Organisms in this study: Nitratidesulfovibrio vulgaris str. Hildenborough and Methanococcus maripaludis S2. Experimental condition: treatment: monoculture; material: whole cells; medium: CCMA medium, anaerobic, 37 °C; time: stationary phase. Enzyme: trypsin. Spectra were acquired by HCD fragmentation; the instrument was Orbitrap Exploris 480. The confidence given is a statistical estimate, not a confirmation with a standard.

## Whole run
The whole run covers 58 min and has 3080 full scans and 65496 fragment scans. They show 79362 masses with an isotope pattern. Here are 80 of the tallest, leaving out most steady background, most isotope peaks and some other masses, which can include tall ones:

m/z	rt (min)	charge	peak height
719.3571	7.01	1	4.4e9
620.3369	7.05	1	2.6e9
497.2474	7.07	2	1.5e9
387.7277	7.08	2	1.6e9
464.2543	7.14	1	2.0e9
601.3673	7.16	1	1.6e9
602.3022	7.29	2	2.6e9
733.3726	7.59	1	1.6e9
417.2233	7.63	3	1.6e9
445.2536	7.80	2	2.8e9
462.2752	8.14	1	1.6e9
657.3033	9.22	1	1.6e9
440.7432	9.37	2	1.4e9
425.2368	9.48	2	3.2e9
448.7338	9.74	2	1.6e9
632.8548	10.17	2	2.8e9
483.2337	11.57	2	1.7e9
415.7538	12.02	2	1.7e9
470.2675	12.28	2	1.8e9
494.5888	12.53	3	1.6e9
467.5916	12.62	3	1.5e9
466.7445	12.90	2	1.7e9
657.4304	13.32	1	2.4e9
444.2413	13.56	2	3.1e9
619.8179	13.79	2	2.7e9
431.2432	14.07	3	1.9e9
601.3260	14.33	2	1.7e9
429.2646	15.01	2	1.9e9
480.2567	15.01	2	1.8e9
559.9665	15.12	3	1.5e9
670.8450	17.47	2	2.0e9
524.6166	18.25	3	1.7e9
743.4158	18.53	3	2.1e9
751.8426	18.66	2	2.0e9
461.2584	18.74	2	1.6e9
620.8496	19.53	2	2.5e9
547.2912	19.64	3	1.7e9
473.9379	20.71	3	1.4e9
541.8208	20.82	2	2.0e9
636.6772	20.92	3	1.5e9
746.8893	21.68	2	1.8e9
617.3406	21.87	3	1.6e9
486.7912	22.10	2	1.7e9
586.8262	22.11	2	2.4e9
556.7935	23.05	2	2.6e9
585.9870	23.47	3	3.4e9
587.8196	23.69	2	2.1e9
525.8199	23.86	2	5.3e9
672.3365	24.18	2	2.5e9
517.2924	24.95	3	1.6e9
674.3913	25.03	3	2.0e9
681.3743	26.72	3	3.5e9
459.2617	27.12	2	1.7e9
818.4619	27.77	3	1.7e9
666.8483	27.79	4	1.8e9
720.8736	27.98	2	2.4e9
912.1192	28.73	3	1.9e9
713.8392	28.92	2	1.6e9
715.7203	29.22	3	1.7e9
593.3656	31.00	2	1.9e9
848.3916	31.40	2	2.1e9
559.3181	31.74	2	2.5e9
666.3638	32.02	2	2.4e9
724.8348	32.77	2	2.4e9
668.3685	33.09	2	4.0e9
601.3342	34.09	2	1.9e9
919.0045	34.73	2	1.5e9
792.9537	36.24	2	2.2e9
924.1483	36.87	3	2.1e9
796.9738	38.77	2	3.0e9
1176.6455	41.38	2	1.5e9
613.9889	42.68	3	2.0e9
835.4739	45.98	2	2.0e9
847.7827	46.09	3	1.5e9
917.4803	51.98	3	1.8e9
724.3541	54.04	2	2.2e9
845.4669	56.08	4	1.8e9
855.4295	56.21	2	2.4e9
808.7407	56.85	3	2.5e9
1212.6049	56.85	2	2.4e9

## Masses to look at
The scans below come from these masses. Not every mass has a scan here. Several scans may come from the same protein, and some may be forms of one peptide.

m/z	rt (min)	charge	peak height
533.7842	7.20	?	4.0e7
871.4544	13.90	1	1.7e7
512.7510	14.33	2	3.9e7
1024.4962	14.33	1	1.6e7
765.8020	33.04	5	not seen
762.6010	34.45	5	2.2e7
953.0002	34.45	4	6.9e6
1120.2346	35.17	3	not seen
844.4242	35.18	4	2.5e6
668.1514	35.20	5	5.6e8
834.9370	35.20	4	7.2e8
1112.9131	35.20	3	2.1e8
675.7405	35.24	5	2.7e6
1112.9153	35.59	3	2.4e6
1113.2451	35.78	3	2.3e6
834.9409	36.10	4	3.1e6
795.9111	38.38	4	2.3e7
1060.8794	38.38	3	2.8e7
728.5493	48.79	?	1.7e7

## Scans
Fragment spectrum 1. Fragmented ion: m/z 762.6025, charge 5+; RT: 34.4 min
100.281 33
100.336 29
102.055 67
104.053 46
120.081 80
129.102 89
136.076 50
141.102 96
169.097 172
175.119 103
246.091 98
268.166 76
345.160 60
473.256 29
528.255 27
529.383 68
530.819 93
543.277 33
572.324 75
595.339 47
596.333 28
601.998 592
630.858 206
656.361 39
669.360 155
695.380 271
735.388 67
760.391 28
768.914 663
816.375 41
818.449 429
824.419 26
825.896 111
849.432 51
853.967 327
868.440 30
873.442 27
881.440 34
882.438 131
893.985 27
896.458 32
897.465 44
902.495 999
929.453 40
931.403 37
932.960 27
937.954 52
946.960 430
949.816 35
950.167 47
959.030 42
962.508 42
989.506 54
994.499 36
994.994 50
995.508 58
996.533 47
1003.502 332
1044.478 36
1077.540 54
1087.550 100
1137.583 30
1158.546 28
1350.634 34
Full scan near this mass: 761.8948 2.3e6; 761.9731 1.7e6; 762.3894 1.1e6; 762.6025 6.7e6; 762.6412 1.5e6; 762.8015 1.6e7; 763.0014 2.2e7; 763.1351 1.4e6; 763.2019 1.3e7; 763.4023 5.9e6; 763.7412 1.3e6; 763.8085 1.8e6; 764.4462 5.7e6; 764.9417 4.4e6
Assigned peaks: {"902.495": "y15^2", "768.914": "y12^2", "601.998": "y15^3", "946.960": "b17^2", "818.449": "y13^2", "1003.502": "b18^2", "853.967": "y14^2", "695.380": "y11^2", "630.858": "y10^2", "169.097": "internal-PA", "882.438": "b16^2", "825.896": "b15^2", "175.119": "y1", "1087.550": "b20^2", "246.091": "b2", "141.102": "internal-PA-CO", "530.819": "y8^2", "120.081": "imm F", "268.166": "internal-PAV", "572.324": "b5", "529.383": "y4", "735.388": "b6", "102.055": "imm E", "345.160": "b3", "1077.540": "b9", "937.954": "b17-H2O^2", "849.432": "b7", "994.994": "b18-NH3^2", "136.076": "imm Y", "595.339": "y9^2", "104.053": "imm M", "962.508": "b8", "959.030": "y16^2", "994.499": "b18-H2O^2", "949.816": "y25^3", "1350.634": "b12", "473.256": "b4", "893.985": "y15-NH3^2"}
ID: MNVKVYNLDGSEKGDIELPAVFEAEYRPDLIKR (near certain, 99%)

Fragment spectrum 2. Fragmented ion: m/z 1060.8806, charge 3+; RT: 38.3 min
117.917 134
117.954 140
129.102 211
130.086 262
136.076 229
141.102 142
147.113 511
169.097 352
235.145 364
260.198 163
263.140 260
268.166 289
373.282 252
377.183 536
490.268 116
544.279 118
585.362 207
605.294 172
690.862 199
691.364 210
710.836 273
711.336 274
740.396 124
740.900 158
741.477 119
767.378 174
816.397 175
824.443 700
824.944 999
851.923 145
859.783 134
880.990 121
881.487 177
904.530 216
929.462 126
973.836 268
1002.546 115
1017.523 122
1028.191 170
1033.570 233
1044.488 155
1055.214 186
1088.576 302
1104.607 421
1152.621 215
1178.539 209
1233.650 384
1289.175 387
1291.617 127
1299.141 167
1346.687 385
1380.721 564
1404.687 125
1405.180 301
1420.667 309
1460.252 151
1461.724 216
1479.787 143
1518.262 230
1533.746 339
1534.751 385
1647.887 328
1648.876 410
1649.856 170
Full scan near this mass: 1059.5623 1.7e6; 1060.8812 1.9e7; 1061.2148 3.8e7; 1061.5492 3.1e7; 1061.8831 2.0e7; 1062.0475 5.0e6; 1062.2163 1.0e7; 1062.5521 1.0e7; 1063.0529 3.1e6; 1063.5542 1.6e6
Assigned peaks: {"824.944": "y14^2 isotope", "824.443": "y14^2", "1380.721": "y11", "377.183": "b3", "147.113": "y1", "1104.607": "y9", "1534.751": "b14 isotope", "1233.650": "y10", "235.145": "a2", "169.097": "internal-PA", "1533.746": "b14", "1647.887": "y14", "1420.667": "b13", "1405.180": "b25^2 isotope", "268.166": "internal-PAV", "711.336": "b13^2 isotope", "710.836": "b13^2", "130.086": "y1-NH3", "263.140": "b2", "373.282": "y3", "1033.570": "y8", "136.076": "imm Y", "904.530": "y7", "129.102": "y1-H2O", "691.364": "y11^2 isotope", "1178.539": "b11", "585.362": "y5", "690.862": "y11^2", "881.487": "y15^2 isotope", "767.378": "b14^2", "605.294": "b5", "260.198": "y2", "740.900": "y12^2 isotope", "1479.787": "y12", "141.102": "internal-PA-CO", "1291.617": "b12", "1404.687": "b25^2", "740.396": "y12^2", "880.990": "y15^2", "544.279": "internal-PAVFE", "490.268": "b4"}
ID: VYNLDGSEKGDIELPAVFEAEYRPDLIK (near certain, 99%)

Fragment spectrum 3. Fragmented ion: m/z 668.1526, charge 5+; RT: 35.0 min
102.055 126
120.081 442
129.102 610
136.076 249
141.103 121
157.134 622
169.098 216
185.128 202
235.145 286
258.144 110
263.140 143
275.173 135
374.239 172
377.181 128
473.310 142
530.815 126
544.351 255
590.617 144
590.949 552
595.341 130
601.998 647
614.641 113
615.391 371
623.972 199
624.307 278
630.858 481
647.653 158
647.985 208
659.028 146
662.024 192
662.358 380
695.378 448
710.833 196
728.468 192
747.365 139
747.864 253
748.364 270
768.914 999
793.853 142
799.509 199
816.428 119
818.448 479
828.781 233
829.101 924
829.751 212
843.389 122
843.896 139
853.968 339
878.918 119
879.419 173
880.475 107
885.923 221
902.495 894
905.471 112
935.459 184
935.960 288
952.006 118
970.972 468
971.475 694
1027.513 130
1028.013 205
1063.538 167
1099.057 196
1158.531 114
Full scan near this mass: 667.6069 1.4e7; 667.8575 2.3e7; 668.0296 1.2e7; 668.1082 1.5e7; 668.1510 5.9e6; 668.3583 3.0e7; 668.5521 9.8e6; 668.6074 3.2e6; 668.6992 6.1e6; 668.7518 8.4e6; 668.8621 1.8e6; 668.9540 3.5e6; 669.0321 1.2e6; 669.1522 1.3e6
Relative to scan 2, this peptide measures about 156.11 Da heavier. The peaks in common include scan 2's b2, b3 and b13^2. Shifted by that mass, divided by the ion's charge: scan 2's y11^2 to 768.914 (y12^2 here), y12^2 to 818.448 (y13^2 here), y14^2 to 902.495 (y15^2 here).
Assigned peaks: {"768.914": "y12^2", "902.495": "y15^2", "601.998": "y15^3", "630.858": "y10^2", "818.448": "y13^2", "695.378": "y11^2", "120.081": "imm F", "853.968": "y14^2", "235.145": "a2", "136.076": "imm Y", "710.833": "b13^2", "263.140": "b2", "595.341": "y9^2", "377.181": "b3", "102.055": "imm E", "530.815": "y8^2"}
ID: VYNLDGSEKGDIELPAVFEAEYRPDLIKR (very likely, 90%)
Probable co-eluting peptide: AIFYREEKGFDHFEVALAAVVQK (4+), giving b2 185.128, y2 275.173, y3 374.239, y4 473.310, y7 728.468, y8 799.509

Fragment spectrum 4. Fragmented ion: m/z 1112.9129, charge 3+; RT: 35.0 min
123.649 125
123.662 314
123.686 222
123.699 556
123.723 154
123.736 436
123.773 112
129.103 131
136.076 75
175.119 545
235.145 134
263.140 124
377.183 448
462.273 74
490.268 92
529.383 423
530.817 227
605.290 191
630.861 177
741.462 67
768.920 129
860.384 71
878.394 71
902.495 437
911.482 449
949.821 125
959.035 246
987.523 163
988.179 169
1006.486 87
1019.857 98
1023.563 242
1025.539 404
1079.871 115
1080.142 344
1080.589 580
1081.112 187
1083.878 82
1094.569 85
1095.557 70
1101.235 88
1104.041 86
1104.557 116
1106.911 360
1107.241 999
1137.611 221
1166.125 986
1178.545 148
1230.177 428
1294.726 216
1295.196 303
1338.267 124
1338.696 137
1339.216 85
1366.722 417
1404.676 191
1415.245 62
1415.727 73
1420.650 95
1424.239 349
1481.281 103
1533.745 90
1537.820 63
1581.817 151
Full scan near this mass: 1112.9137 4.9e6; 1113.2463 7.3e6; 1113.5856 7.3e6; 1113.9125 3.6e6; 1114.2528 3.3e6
The same neutral mass as scan 3, at another charge and at about the same time. The peaks in common include that scan's b2, b3, y8^2, y10^2, y12^2 and y15^2.
Assigned peaks: {"1107.241": "precursor-NH3^3", "1166.125": "y20^2", "175.119": "y1", "377.183": "b3", "902.495": "y15^2", "1230.177": "y21^2", "529.383": "y4", "1366.722": "y24^2", "1025.539": "y27^3", "1106.911": "precursor-H2O^3", "1424.239": "y25^2", "959.035": "y16^2", "1023.563": "y17^2", "530.817": "y8^2", "1137.611": "y19^2", "1404.676": "b25^2", "605.290": "b5", "630.861": "y10^2", "987.523": "y26^3", "1581.817": "b28^2", "1178.545": "b11", "235.145": "a2", "768.920": "y12^2", "263.140": "b2", "1420.650": "b13", "490.268": "b4", "1533.745": "b14", "1006.486": "b9", "136.076": "imm Y", "462.273": "a4", "1415.727": "y25-NH3^2", "860.384": "b8-H2O", "878.394": "b8", "741.462": "y6", "1537.820": "y27^2", "1415.245": "y25-H2O^2"}
ID: VYNLDGSEKGDIELPAVFEAEYRPDLIKR (near certain, 99%)

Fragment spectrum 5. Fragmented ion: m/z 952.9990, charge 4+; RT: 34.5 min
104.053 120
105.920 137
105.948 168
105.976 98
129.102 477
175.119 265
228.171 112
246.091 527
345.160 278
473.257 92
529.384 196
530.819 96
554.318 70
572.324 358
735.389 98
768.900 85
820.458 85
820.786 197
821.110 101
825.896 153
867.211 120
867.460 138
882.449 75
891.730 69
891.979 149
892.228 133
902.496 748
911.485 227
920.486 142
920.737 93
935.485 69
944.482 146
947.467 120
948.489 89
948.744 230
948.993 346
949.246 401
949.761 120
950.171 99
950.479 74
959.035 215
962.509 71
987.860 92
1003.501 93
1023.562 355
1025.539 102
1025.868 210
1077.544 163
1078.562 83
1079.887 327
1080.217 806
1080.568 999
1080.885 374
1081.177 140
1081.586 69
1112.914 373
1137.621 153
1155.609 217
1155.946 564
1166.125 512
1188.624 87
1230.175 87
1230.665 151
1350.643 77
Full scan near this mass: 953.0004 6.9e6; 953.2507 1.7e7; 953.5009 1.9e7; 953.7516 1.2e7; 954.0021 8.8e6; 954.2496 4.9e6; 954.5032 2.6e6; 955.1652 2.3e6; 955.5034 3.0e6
The same neutral mass as scan 1, in a different charge state and at about the same time. Shared peaks include scan 1's b15^2, b16^2, b18^2, y1, y4, y8^2, y15^2 and y16^2.
Assigned peaks: {"1080.217": "y28^3 isotope", "902.496": "y15^2", "1155.946": "y30^3 isotope", "246.091": "b2", "1166.125": "y20^2", "949.246": "precursor-NH3^4 2nd isotope", "1112.914": "y29^3", "572.324": "b5", "1023.562": "y17^2", "948.993": "precursor-NH3^4 isotope", "1079.887": "y28^3", "345.160": "b3", "175.119": "y1", "948.744": "precursor-NH3^4", "911.485": "y24^3", "1155.609": "y30^3", "959.035": "y16^2", "1025.868": "y27^3 isotope", "820.786": "y21^3 isotope", "529.384": "y4", "1077.544": "b9", "825.896": "b15^2", "1137.621": "y19^2", "891.979": "y31^4 isotope", "892.228": "y31^4 2nd isotope", "104.053": "imm M", "228.171": "internal-VK", "1025.539": "y27^3", "735.389": "b6", "530.819": "y8^2", "1003.501": "b18^2", "473.257": "b4", "948.489": "precursor-H2O^4", "1188.624": "y31^3", "1230.175": "y21^2", "820.458": "y21^3", "1350.643": "b12", "882.449": "b16^2", "962.509": "b8", "554.318": "b5-H2O", "891.730": "y31^4"}
ID: MNVKVYNLDGSEKGDIELPAVFEAEYRPDLIKR (near certain, 99%)

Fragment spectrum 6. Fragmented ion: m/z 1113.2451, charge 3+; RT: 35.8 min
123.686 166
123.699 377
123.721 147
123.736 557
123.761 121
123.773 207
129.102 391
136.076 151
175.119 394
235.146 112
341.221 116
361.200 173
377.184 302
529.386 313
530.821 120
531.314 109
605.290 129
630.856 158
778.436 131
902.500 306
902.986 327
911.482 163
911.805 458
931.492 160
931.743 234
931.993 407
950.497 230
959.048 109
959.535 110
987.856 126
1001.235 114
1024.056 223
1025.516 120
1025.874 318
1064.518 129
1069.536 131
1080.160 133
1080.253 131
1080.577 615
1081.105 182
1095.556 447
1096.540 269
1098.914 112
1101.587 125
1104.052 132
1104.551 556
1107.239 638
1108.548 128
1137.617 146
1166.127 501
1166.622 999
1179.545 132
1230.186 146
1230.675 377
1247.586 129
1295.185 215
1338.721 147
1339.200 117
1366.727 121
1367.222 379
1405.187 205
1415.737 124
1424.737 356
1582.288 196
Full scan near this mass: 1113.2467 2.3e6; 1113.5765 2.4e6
Assigned peaks: nothing assigned
ID: no peptide assigned

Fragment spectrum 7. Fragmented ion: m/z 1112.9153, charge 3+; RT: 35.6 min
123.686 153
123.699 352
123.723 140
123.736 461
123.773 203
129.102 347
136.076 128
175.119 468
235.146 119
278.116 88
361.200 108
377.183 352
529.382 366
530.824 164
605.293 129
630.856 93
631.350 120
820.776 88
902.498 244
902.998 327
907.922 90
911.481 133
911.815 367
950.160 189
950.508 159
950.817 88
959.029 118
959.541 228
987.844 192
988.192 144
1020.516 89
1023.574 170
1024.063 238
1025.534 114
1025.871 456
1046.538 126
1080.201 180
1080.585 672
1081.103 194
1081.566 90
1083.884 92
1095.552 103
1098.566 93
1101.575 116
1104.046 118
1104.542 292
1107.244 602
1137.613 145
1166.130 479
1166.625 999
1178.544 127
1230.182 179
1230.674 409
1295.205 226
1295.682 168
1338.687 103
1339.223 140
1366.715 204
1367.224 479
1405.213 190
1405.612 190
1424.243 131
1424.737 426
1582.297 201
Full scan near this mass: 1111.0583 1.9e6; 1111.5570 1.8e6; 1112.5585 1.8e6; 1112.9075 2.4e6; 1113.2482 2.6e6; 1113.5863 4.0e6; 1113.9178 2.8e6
Same neutral mass as scan 3, in a different charge state. Recurring here: scan 3's b3, y8^2, y10^2 and y15^2.
Assigned peaks: {"1166.625": "y20^2 isotope", "1107.244": "precursor-NH3^3", "1166.130": "y20^2", "1367.224": "y24^2 isotope", "175.119": "y1", "1424.737": "y25^2 isotope", "1230.674": "y21^2 isotope", "529.382": "y4", "377.183": "b3", "902.998": "y15^2 isotope", "902.498": "y15^2", "1366.715": "y24^2", "1230.182": "y21^2", "1023.574": "y17^2", "530.824": "y8^2", "950.508": "y16-NH3^2", "1137.613": "y19^2", "1424.243": "y25^2", "605.293": "b5", "136.076": "imm Y", "1178.544": "b11", "235.146": "a2", "959.029": "y16^2", "1025.534": "y27^3", "630.856": "y10^2"}
ID: VYNLDGSEKGDIELPAVFEAEYRPDLIKR (near certain, 99%)

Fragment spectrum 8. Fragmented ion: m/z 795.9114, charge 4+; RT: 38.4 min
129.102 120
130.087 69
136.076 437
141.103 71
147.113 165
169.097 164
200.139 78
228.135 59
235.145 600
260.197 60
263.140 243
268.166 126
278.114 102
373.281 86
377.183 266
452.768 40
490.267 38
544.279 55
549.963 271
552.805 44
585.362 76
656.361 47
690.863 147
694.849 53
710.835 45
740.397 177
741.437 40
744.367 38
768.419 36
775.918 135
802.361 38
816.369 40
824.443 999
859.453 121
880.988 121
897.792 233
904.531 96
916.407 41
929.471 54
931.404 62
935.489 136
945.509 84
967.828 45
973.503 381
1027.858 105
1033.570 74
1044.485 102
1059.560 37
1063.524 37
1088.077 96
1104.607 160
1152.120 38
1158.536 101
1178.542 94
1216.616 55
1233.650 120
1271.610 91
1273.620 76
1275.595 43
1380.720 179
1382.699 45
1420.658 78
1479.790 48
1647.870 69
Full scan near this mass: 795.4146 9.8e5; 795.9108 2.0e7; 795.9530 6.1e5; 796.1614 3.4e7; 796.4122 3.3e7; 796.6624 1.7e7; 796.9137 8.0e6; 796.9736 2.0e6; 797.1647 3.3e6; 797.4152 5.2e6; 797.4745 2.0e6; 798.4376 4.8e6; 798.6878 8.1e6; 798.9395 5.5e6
The same neutral mass as scan 2, in a different charge state and at about the same time. Shared peaks include that scan's y10, y11, y11^2, y12, y12^2, y14, y14^2 and y15^2.
Assigned peaks: {"824.443": "y14^2", "235.145": "a2", "136.076": "imm Y", "973.503": "y26^3", "549.963": "y14^3", "377.183": "b3", "263.140": "b2", "897.792": "y24^3", "1380.720": "y11", "740.397": "y12^2", "147.113": "y1", "169.097": "internal-PA", "1104.607": "y9", "690.863": "y11^2", "935.489": "y25^3", "775.918": "y13^2", "268.166": "internal-PAV", "880.988": "y15^2", "859.453": "y23^3", "129.102": "y1-H2O", "1233.650": "y10", "1027.858": "y27^3", "278.114": "internal-YN", "1088.077": "y19^2", "904.531": "y7", "1178.542": "b11", "373.281": "y3", "945.509": "y16^2", "1420.658": "b13", "200.139": "internal-NL-CO", "1273.620": "b12-H2O", "585.362": "y5", "1033.570": "y8", "141.103": "internal-PA-CO", "130.087": "y1-NH3", "1647.870": "y14", "260.197": "y2", "228.135": "internal-NL", "544.279": "internal-PAVFE", "1479.790": "y12", "710.835": "b13^2", "552.805": "y9^2", "452.768": "y7^2", "490.267": "b4", "1152.120": "y20^2", "1059.560": "y18^2", "768.419": "y20^3"}
ID: VYNLDGSEKGDIELPAVFEAEYRPDLIK (near certain, 99%)

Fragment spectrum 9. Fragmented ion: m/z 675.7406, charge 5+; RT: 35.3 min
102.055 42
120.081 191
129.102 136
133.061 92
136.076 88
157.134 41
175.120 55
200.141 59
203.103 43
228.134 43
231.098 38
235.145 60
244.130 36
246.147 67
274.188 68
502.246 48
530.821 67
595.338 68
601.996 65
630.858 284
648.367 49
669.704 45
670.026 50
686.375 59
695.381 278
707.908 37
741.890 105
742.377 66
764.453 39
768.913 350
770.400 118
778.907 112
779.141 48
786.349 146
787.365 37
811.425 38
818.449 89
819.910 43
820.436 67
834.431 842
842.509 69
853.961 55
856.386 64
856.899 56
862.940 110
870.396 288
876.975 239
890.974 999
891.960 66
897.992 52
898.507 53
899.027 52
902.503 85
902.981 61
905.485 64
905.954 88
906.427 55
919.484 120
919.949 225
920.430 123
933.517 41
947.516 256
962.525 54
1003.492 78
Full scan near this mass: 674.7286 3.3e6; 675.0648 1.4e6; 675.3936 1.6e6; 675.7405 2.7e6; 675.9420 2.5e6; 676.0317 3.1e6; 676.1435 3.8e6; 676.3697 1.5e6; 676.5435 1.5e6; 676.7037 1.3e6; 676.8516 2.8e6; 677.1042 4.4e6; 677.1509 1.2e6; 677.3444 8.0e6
Assigned peaks: {"768.913": "y12^2", "870.396": "b16^2", "630.858": "y10^2", "695.381": "y11^2", "919.949": "b17^2", "120.081": "imm F", "786.349": "b14^2", "818.449": "y13^2", "136.076": "imm Y", "902.503": "y15^2", "595.338": "y9^2", "820.436": "y21^3", "530.821": "y8^2", "601.996": "y15^3", "235.145": "a2", "686.375": "y11-H2O^2", "200.141": "y3-NH3^2", "175.120": "y1", "853.961": "y14^2", "102.055": "imm E"}
ID: VYNLDGSEKGDIELPAVFEAEYRPDLIKR with a potassium ion in place of a proton (+37.956 Da); the site is not settled (toss-up, 40%)

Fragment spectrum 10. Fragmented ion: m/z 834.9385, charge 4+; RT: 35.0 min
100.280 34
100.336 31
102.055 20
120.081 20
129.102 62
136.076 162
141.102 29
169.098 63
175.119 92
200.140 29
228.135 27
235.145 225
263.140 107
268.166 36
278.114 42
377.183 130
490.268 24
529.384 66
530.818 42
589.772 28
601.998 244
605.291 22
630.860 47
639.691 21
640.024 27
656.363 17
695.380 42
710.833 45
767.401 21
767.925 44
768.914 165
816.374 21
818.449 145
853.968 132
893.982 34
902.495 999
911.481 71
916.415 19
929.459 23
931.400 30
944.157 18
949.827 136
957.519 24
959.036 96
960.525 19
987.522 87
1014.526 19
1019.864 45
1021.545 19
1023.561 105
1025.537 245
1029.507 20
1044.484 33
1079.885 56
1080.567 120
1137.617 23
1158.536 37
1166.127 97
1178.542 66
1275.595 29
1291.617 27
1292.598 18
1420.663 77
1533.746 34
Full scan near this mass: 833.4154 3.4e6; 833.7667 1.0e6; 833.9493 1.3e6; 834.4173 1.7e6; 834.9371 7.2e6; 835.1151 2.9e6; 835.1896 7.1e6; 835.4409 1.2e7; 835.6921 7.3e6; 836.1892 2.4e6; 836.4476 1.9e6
The same neutral mass as scan 7, in a different charge state. Shared peaks include scan 7's y8^2, y10^2, y15^2, y16^2, y17^2, y19^2, y20^2 and y27^3.
Assigned peaks: {"902.495": "y15^2", "1025.537": "y27^3", "601.998": "y15^3", "235.145": "a2", "768.914": "y12^2", "136.076": "imm Y", "818.449": "y13^2", "949.827": "y25^3", "853.968": "y14^2", "377.183": "b3", "263.140": "b2", "1023.561": "y17^2", "1166.127": "y20^2", "959.036": "y16^2", "175.119": "y1", "987.522": "y26^3", "1420.663": "b13", "911.481": "y24^3", "529.384": "y4", "1178.542": "b11", "169.098": "internal-PA", "1079.885": "y28^3", "630.860": "y10^2", "710.833": "b13^2", "278.114": "internal-YN", "695.380": "y11^2", "530.818": "y8^2", "268.166": "internal-PAV", "1533.746": "b14", "893.982": "y15-NH3^2", "200.140": "y3-NH3^2", "141.102": "internal-PA-CO", "589.772": "b11^2", "228.135": "internal-NL", "640.024": "y16^3 isotope", "1291.617": "b12", "490.268": "b4", "1137.617": "y19^2", "605.291": "b5", "639.691": "y16^3", "102.055": "imm E", "120.081": "imm F"}
ID: VYNLDGSEKGDIELPAVFEAEYRPDLIKR (near certain, 99%)

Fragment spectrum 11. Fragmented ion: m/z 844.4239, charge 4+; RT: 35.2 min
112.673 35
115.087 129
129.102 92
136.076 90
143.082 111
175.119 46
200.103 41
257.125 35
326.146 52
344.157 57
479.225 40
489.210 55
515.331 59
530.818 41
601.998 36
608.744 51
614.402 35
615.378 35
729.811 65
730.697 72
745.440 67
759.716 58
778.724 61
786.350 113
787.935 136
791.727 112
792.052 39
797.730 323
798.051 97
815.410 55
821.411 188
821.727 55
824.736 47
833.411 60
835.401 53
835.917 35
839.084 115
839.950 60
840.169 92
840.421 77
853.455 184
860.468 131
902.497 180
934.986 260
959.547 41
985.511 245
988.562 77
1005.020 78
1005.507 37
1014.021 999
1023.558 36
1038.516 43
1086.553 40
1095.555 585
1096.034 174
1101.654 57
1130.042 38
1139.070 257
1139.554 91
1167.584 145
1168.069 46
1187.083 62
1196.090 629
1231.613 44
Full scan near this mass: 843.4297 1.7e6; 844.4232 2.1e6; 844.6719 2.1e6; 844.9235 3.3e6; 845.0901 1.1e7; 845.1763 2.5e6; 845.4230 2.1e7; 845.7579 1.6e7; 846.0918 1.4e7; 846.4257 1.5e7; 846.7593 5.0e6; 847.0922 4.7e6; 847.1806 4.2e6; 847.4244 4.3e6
Assigned peaks: {"902.497": "y15^2", "786.350": "b14^2", "840.169": "precursor-NH3^4", "136.076": "imm Y", "840.421": "precursor-NH3^4 isotope", "729.811": "b13^2", "608.744": "b11^2", "175.119": "y1", "530.818": "y8^2", "1023.558": "y17^2", "601.998": "y15^3"}
ID: VYNLDGSEKGDIELPAVFEAEYRPDLIKR and a calcium ion in place of two protons (+37.947 Da), position not fixed by the fragments (toss-up, 40%)

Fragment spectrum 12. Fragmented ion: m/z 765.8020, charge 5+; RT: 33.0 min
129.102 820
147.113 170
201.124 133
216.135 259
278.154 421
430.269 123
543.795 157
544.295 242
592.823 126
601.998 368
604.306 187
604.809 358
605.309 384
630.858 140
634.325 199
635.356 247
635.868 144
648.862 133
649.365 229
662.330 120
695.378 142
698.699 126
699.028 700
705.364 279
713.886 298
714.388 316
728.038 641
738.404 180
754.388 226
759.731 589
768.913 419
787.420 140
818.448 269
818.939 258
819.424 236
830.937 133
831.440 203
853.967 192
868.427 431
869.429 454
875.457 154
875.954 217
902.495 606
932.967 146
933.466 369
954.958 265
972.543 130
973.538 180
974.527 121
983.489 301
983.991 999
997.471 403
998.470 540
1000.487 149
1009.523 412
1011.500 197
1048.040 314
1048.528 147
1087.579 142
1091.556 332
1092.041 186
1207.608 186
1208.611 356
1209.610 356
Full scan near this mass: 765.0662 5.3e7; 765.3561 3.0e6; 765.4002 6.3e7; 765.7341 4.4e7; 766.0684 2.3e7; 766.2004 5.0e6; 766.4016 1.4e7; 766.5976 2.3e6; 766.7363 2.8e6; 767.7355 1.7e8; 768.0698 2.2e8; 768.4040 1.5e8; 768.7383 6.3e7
Against scan 1, this peptide measures about 16.00 Da heavier. Recurring here: scan 1's y10^2, y11^2, y12^2, y13^2, y14^2, y15^2 and y15^3. Shifted by that mass, divided by the ion's charge: that scan's b17^2 to 954.958, b18^2 to 1011.500.
Assigned peaks: {"902.495": "y15^2", "768.913": "y12^2", "601.998": "y15^3", "1209.610": "b22-H2O^2", "818.448": "y13^2", "954.958": "b17^2", "1011.500": "b18^2", "853.967": "y14^2", "695.378": "y11^2", "630.858": "y10^2"}
ID: M[Oxidation]NVKVYNLDGSEKGDIELPAVFEAEYRPDLIKR (toss-up, 60%)
Probable co-eluting peptide: ISKTDLEGKNPLEYALQDMK (3+), giving y1 147.113, b2 201.124, y2 278.154, b4 430.269, y5 634.325, y6 705.364, b7 787.420, y7 868.427, b9 972.543, y8 997.471, y10 1207.608

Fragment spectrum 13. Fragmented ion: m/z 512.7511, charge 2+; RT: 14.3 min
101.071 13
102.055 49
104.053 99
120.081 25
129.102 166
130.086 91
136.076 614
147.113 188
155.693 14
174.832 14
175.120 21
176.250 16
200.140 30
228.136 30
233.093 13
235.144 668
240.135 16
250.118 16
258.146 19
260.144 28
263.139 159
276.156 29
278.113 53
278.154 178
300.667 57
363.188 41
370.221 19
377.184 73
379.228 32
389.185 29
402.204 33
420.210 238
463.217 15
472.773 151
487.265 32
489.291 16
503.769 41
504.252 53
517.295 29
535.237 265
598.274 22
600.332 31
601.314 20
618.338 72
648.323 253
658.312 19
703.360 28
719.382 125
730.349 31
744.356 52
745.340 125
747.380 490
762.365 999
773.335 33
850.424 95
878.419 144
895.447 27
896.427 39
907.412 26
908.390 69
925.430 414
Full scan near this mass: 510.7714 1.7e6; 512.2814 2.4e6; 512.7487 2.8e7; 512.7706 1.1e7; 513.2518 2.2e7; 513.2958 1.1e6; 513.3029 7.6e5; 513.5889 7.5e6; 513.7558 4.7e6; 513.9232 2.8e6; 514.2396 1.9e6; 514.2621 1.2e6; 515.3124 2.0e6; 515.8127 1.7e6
Compared with scan 8, the neutral mass is about 2156.13 Da lighter. Shared peaks include scan 8's b2, b3 and y1.
Assigned peaks: {"762.365": "y7", "235.144": "a2", "136.076": "imm Y", "925.430": "y8", "535.237": "y5", "648.323": "y6", "420.210": "y4", "147.113": "y1", "129.102": "y1-H2O", "263.139": "b2", "745.340": "y7-NH3", "130.086": "y1-NH3", "377.184": "b3", "278.113": "internal-YN", "744.356": "y7-H2O", "102.055": "imm E", "363.188": "y3", "402.204": "y4-H2O", "200.140": "internal-NL-CO", "228.136": "internal-NL", "276.156": "y2", "907.412": "y8-H2O", "258.146": "y2-H2O", "250.118": "internal-YN-CO", "463.217": "y8^2"}
ID: VYNLDGSEK (near certain, 99%)

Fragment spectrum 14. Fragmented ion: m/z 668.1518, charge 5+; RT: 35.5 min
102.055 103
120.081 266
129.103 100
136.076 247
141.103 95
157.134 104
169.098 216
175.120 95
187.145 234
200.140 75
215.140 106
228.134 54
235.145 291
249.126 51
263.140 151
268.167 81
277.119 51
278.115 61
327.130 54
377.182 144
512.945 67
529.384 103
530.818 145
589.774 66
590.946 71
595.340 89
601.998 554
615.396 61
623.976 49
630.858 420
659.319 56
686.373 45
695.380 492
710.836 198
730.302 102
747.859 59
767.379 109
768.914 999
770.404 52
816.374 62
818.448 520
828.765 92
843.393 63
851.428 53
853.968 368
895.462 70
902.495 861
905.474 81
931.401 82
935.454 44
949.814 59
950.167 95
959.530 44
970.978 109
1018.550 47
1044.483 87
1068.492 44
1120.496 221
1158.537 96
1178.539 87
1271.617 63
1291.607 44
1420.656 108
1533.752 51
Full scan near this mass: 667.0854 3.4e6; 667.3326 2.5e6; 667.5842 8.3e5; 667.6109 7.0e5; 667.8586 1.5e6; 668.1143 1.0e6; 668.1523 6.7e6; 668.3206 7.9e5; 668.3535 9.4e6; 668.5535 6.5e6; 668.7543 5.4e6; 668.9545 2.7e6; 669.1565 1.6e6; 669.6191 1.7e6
Same neutral mass as scan 7, at another charge and at about the same time. Shared peaks include scan 7's b3, b11, y1, y4, y8^2, y10^2 and y15^2.
Assigned peaks: {"768.914": "y12^2", "902.495": "y15^2", "601.998": "y15^3", "818.448": "y13^2", "695.380": "y11^2", "630.858": "y10^2", "853.968": "y14^2", "235.145": "a2", "120.081": "imm F", "136.076": "imm Y", "169.098": "internal-PA", "710.836": "b13^2", "263.140": "b2", "530.818": "y8^2", "377.182": "b3", "767.379": "b14^2", "1420.656": "b13", "529.384": "y4", "102.055": "imm E", "175.120": "y1", "141.103": "internal-PA-CO", "595.340": "y9^2", "1178.539": "b11", "268.167": "internal-PAV", "200.140": "y3-NH3^2", "512.945": "y12^3", "589.774": "b11^2", "278.115": "internal-YN", "228.134": "internal-NL", "851.428": "b16^2", "1533.752": "b14", "249.126": "internal-FE-CO", "277.119": "internal-FE", "686.373": "y11-H2O^2"}
ID: VYNLDGSEKGDIELPAVFEAEYRPDLIKR (near certain, 99%)

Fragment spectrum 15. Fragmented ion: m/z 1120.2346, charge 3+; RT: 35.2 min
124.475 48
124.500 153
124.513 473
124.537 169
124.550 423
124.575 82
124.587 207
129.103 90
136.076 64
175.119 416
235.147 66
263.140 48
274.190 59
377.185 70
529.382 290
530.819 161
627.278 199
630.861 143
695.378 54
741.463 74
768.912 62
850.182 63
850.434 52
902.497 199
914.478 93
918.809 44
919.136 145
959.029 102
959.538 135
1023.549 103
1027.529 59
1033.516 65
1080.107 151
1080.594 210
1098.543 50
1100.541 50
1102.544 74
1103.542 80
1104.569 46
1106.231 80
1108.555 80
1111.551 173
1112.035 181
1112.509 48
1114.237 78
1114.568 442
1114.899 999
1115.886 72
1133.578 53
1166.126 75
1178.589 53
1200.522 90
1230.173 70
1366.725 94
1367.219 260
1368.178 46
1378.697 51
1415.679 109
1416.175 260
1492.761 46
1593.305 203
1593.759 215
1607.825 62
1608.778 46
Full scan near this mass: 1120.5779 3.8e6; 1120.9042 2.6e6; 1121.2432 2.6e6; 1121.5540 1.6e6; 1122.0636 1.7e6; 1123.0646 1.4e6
Compared with scan 3, the neutral mass is about 21.96 Da heavier. Recurring here: scan 3's b2, b3, y8^2, y10^2, y11^2, y12^2 and y15^2.
Assigned peaks: {"1114.899": "precursor-NH3^3 isotope", "1114.568": "precursor-NH3^3", "175.119": "y1", "529.382": "y4", "1416.175": "b25^2 isotope", "1367.219": "y24^2 isotope", "902.497": "y15^2", "627.278": "b5", "530.819": "y8^2", "1080.107": "y18^2", "630.861": "y10^2", "959.538": "y16^2 isotope", "1415.679": "b25^2", "1023.549": "y17^2", "959.029": "y16^2", "1366.725": "y24^2", "1200.522": "b11", "1114.237": "precursor-H2O^3", "1166.126": "y20^2", "741.463": "y6", "377.185": "b3", "1230.173": "y21^2", "235.147": "a2", "136.076": "imm Y", "768.912": "y12^2", "695.378": "y11^2", "263.140": "b2"}
ID: VYNLDGSEKGDIELPAVFEAEYRPDLIKR plus a sodium ion in place of a proton (+21.982 Da), site not determined (very likely, 90%)

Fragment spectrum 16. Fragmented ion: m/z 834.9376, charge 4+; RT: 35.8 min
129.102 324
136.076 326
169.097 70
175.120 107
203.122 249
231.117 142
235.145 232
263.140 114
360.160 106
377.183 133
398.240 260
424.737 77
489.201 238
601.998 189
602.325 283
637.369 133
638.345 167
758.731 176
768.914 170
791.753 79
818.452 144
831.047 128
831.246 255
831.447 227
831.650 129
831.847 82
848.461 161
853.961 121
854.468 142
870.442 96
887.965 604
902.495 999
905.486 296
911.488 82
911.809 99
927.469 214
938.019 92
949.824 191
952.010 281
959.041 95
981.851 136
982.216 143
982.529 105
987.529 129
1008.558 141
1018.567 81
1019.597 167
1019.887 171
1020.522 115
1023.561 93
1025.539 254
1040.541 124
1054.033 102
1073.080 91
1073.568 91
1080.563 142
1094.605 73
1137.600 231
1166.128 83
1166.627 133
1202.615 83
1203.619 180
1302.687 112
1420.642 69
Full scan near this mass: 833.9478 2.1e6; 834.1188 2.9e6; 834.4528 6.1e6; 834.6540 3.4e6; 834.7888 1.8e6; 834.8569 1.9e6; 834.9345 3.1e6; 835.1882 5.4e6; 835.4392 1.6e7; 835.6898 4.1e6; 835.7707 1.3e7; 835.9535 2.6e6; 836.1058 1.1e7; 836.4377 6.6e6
Same neutral mass as scan 14, in a different charge state and at about the same time. The peaks in common include scan 14's b3, b13, y1, y12^2, y13^2, y14^2, y15^2 and y15^3.
Assigned peaks: {"902.495": "y15^2", "136.076": "imm Y", "1025.539": "y27^3", "235.145": "a2", "1137.600": "y19^2", "949.824": "y25^3", "601.998": "y15^3", "768.914": "y12^2", "818.452": "y13^2", "854.468": "y14^2 isotope", "377.183": "b3", "1166.627": "y20^2 isotope", "987.529": "y26^3", "853.961": "y14^2", "263.140": "b2", "175.120": "y1", "360.160": "b3-NH3", "959.041": "y16^2", "1023.561": "y17^2", "1166.128": "y20^2", "911.488": "y24^3", "1420.642": "b13"}
ID: VYNLDGSEKGDIELPAVFEAEYRPDLIKR (very likely, 90%)

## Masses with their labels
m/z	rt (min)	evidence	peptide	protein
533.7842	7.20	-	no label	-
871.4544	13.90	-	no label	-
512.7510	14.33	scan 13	VYNLDGSEK	rpl4
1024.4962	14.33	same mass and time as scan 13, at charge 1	VYNLDGSEK	rpl4
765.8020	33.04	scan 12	M[Oxidation]NVKVYNLDGSEKGDIELPAVFEAEYRPDLIKR (uncertain)	rpl4, if the peptide is right
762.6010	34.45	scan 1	MNVKVYNLDGSEKGDIELPAVFEAEYRPDLIKR	rpl4
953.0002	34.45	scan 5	MNVKVYNLDGSEKGDIELPAVFEAEYRPDLIKR	rpl4
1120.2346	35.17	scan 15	VYNLDGSEKGDIELPAVFEAEYRPDLIKR + a sodium ion in place of a proton (+21.982 Da) (site open)	rpl4
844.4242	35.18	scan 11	VYNLDGSEKGDIELPAVFEAEYRPDLIKR plus a calcium ion in place of two protons (+37.947 Da), site not determined (only a guess)	rpl4, if the peptide is right
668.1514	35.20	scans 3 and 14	VYNLDGSEKGDIELPAVFEAEYRPDLIKR	rpl4
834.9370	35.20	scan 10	VYNLDGSEKGDIELPAVFEAEYRPDLIKR	rpl4
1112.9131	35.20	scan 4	VYNLDGSEKGDIELPAVFEAEYRPDLIKR	rpl4
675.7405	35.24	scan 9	VYNLDGSEKGDIELPAVFEAEYRPDLIKR, carrying a potassium ion in place of a proton (+37.956 Da) at an undetermined site (only a guess)	rpl4, if the peptide is right
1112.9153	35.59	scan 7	VYNLDGSEKGDIELPAVFEAEYRPDLIKR	rpl4
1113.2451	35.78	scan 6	no label	-
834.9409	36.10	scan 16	VYNLDGSEKGDIELPAVFEAEYRPDLIKR	rpl4
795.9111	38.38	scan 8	VYNLDGSEKGDIELPAVFEAEYRPDLIK	rpl4
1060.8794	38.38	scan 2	VYNLDGSEKGDIELPAVFEAEYRPDLIK	rpl4
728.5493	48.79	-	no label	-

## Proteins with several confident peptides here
- Scans 1, 2, 3, 4, 5, 7, 8, 10, 13, 14, 15 and 16: 4 peptides of Large ribosomal subunit protein uL4 (rpl4, P60846). These scans cover residues 1-33 of its 252 residues. Scans 9, 11 and 12 may belong here too.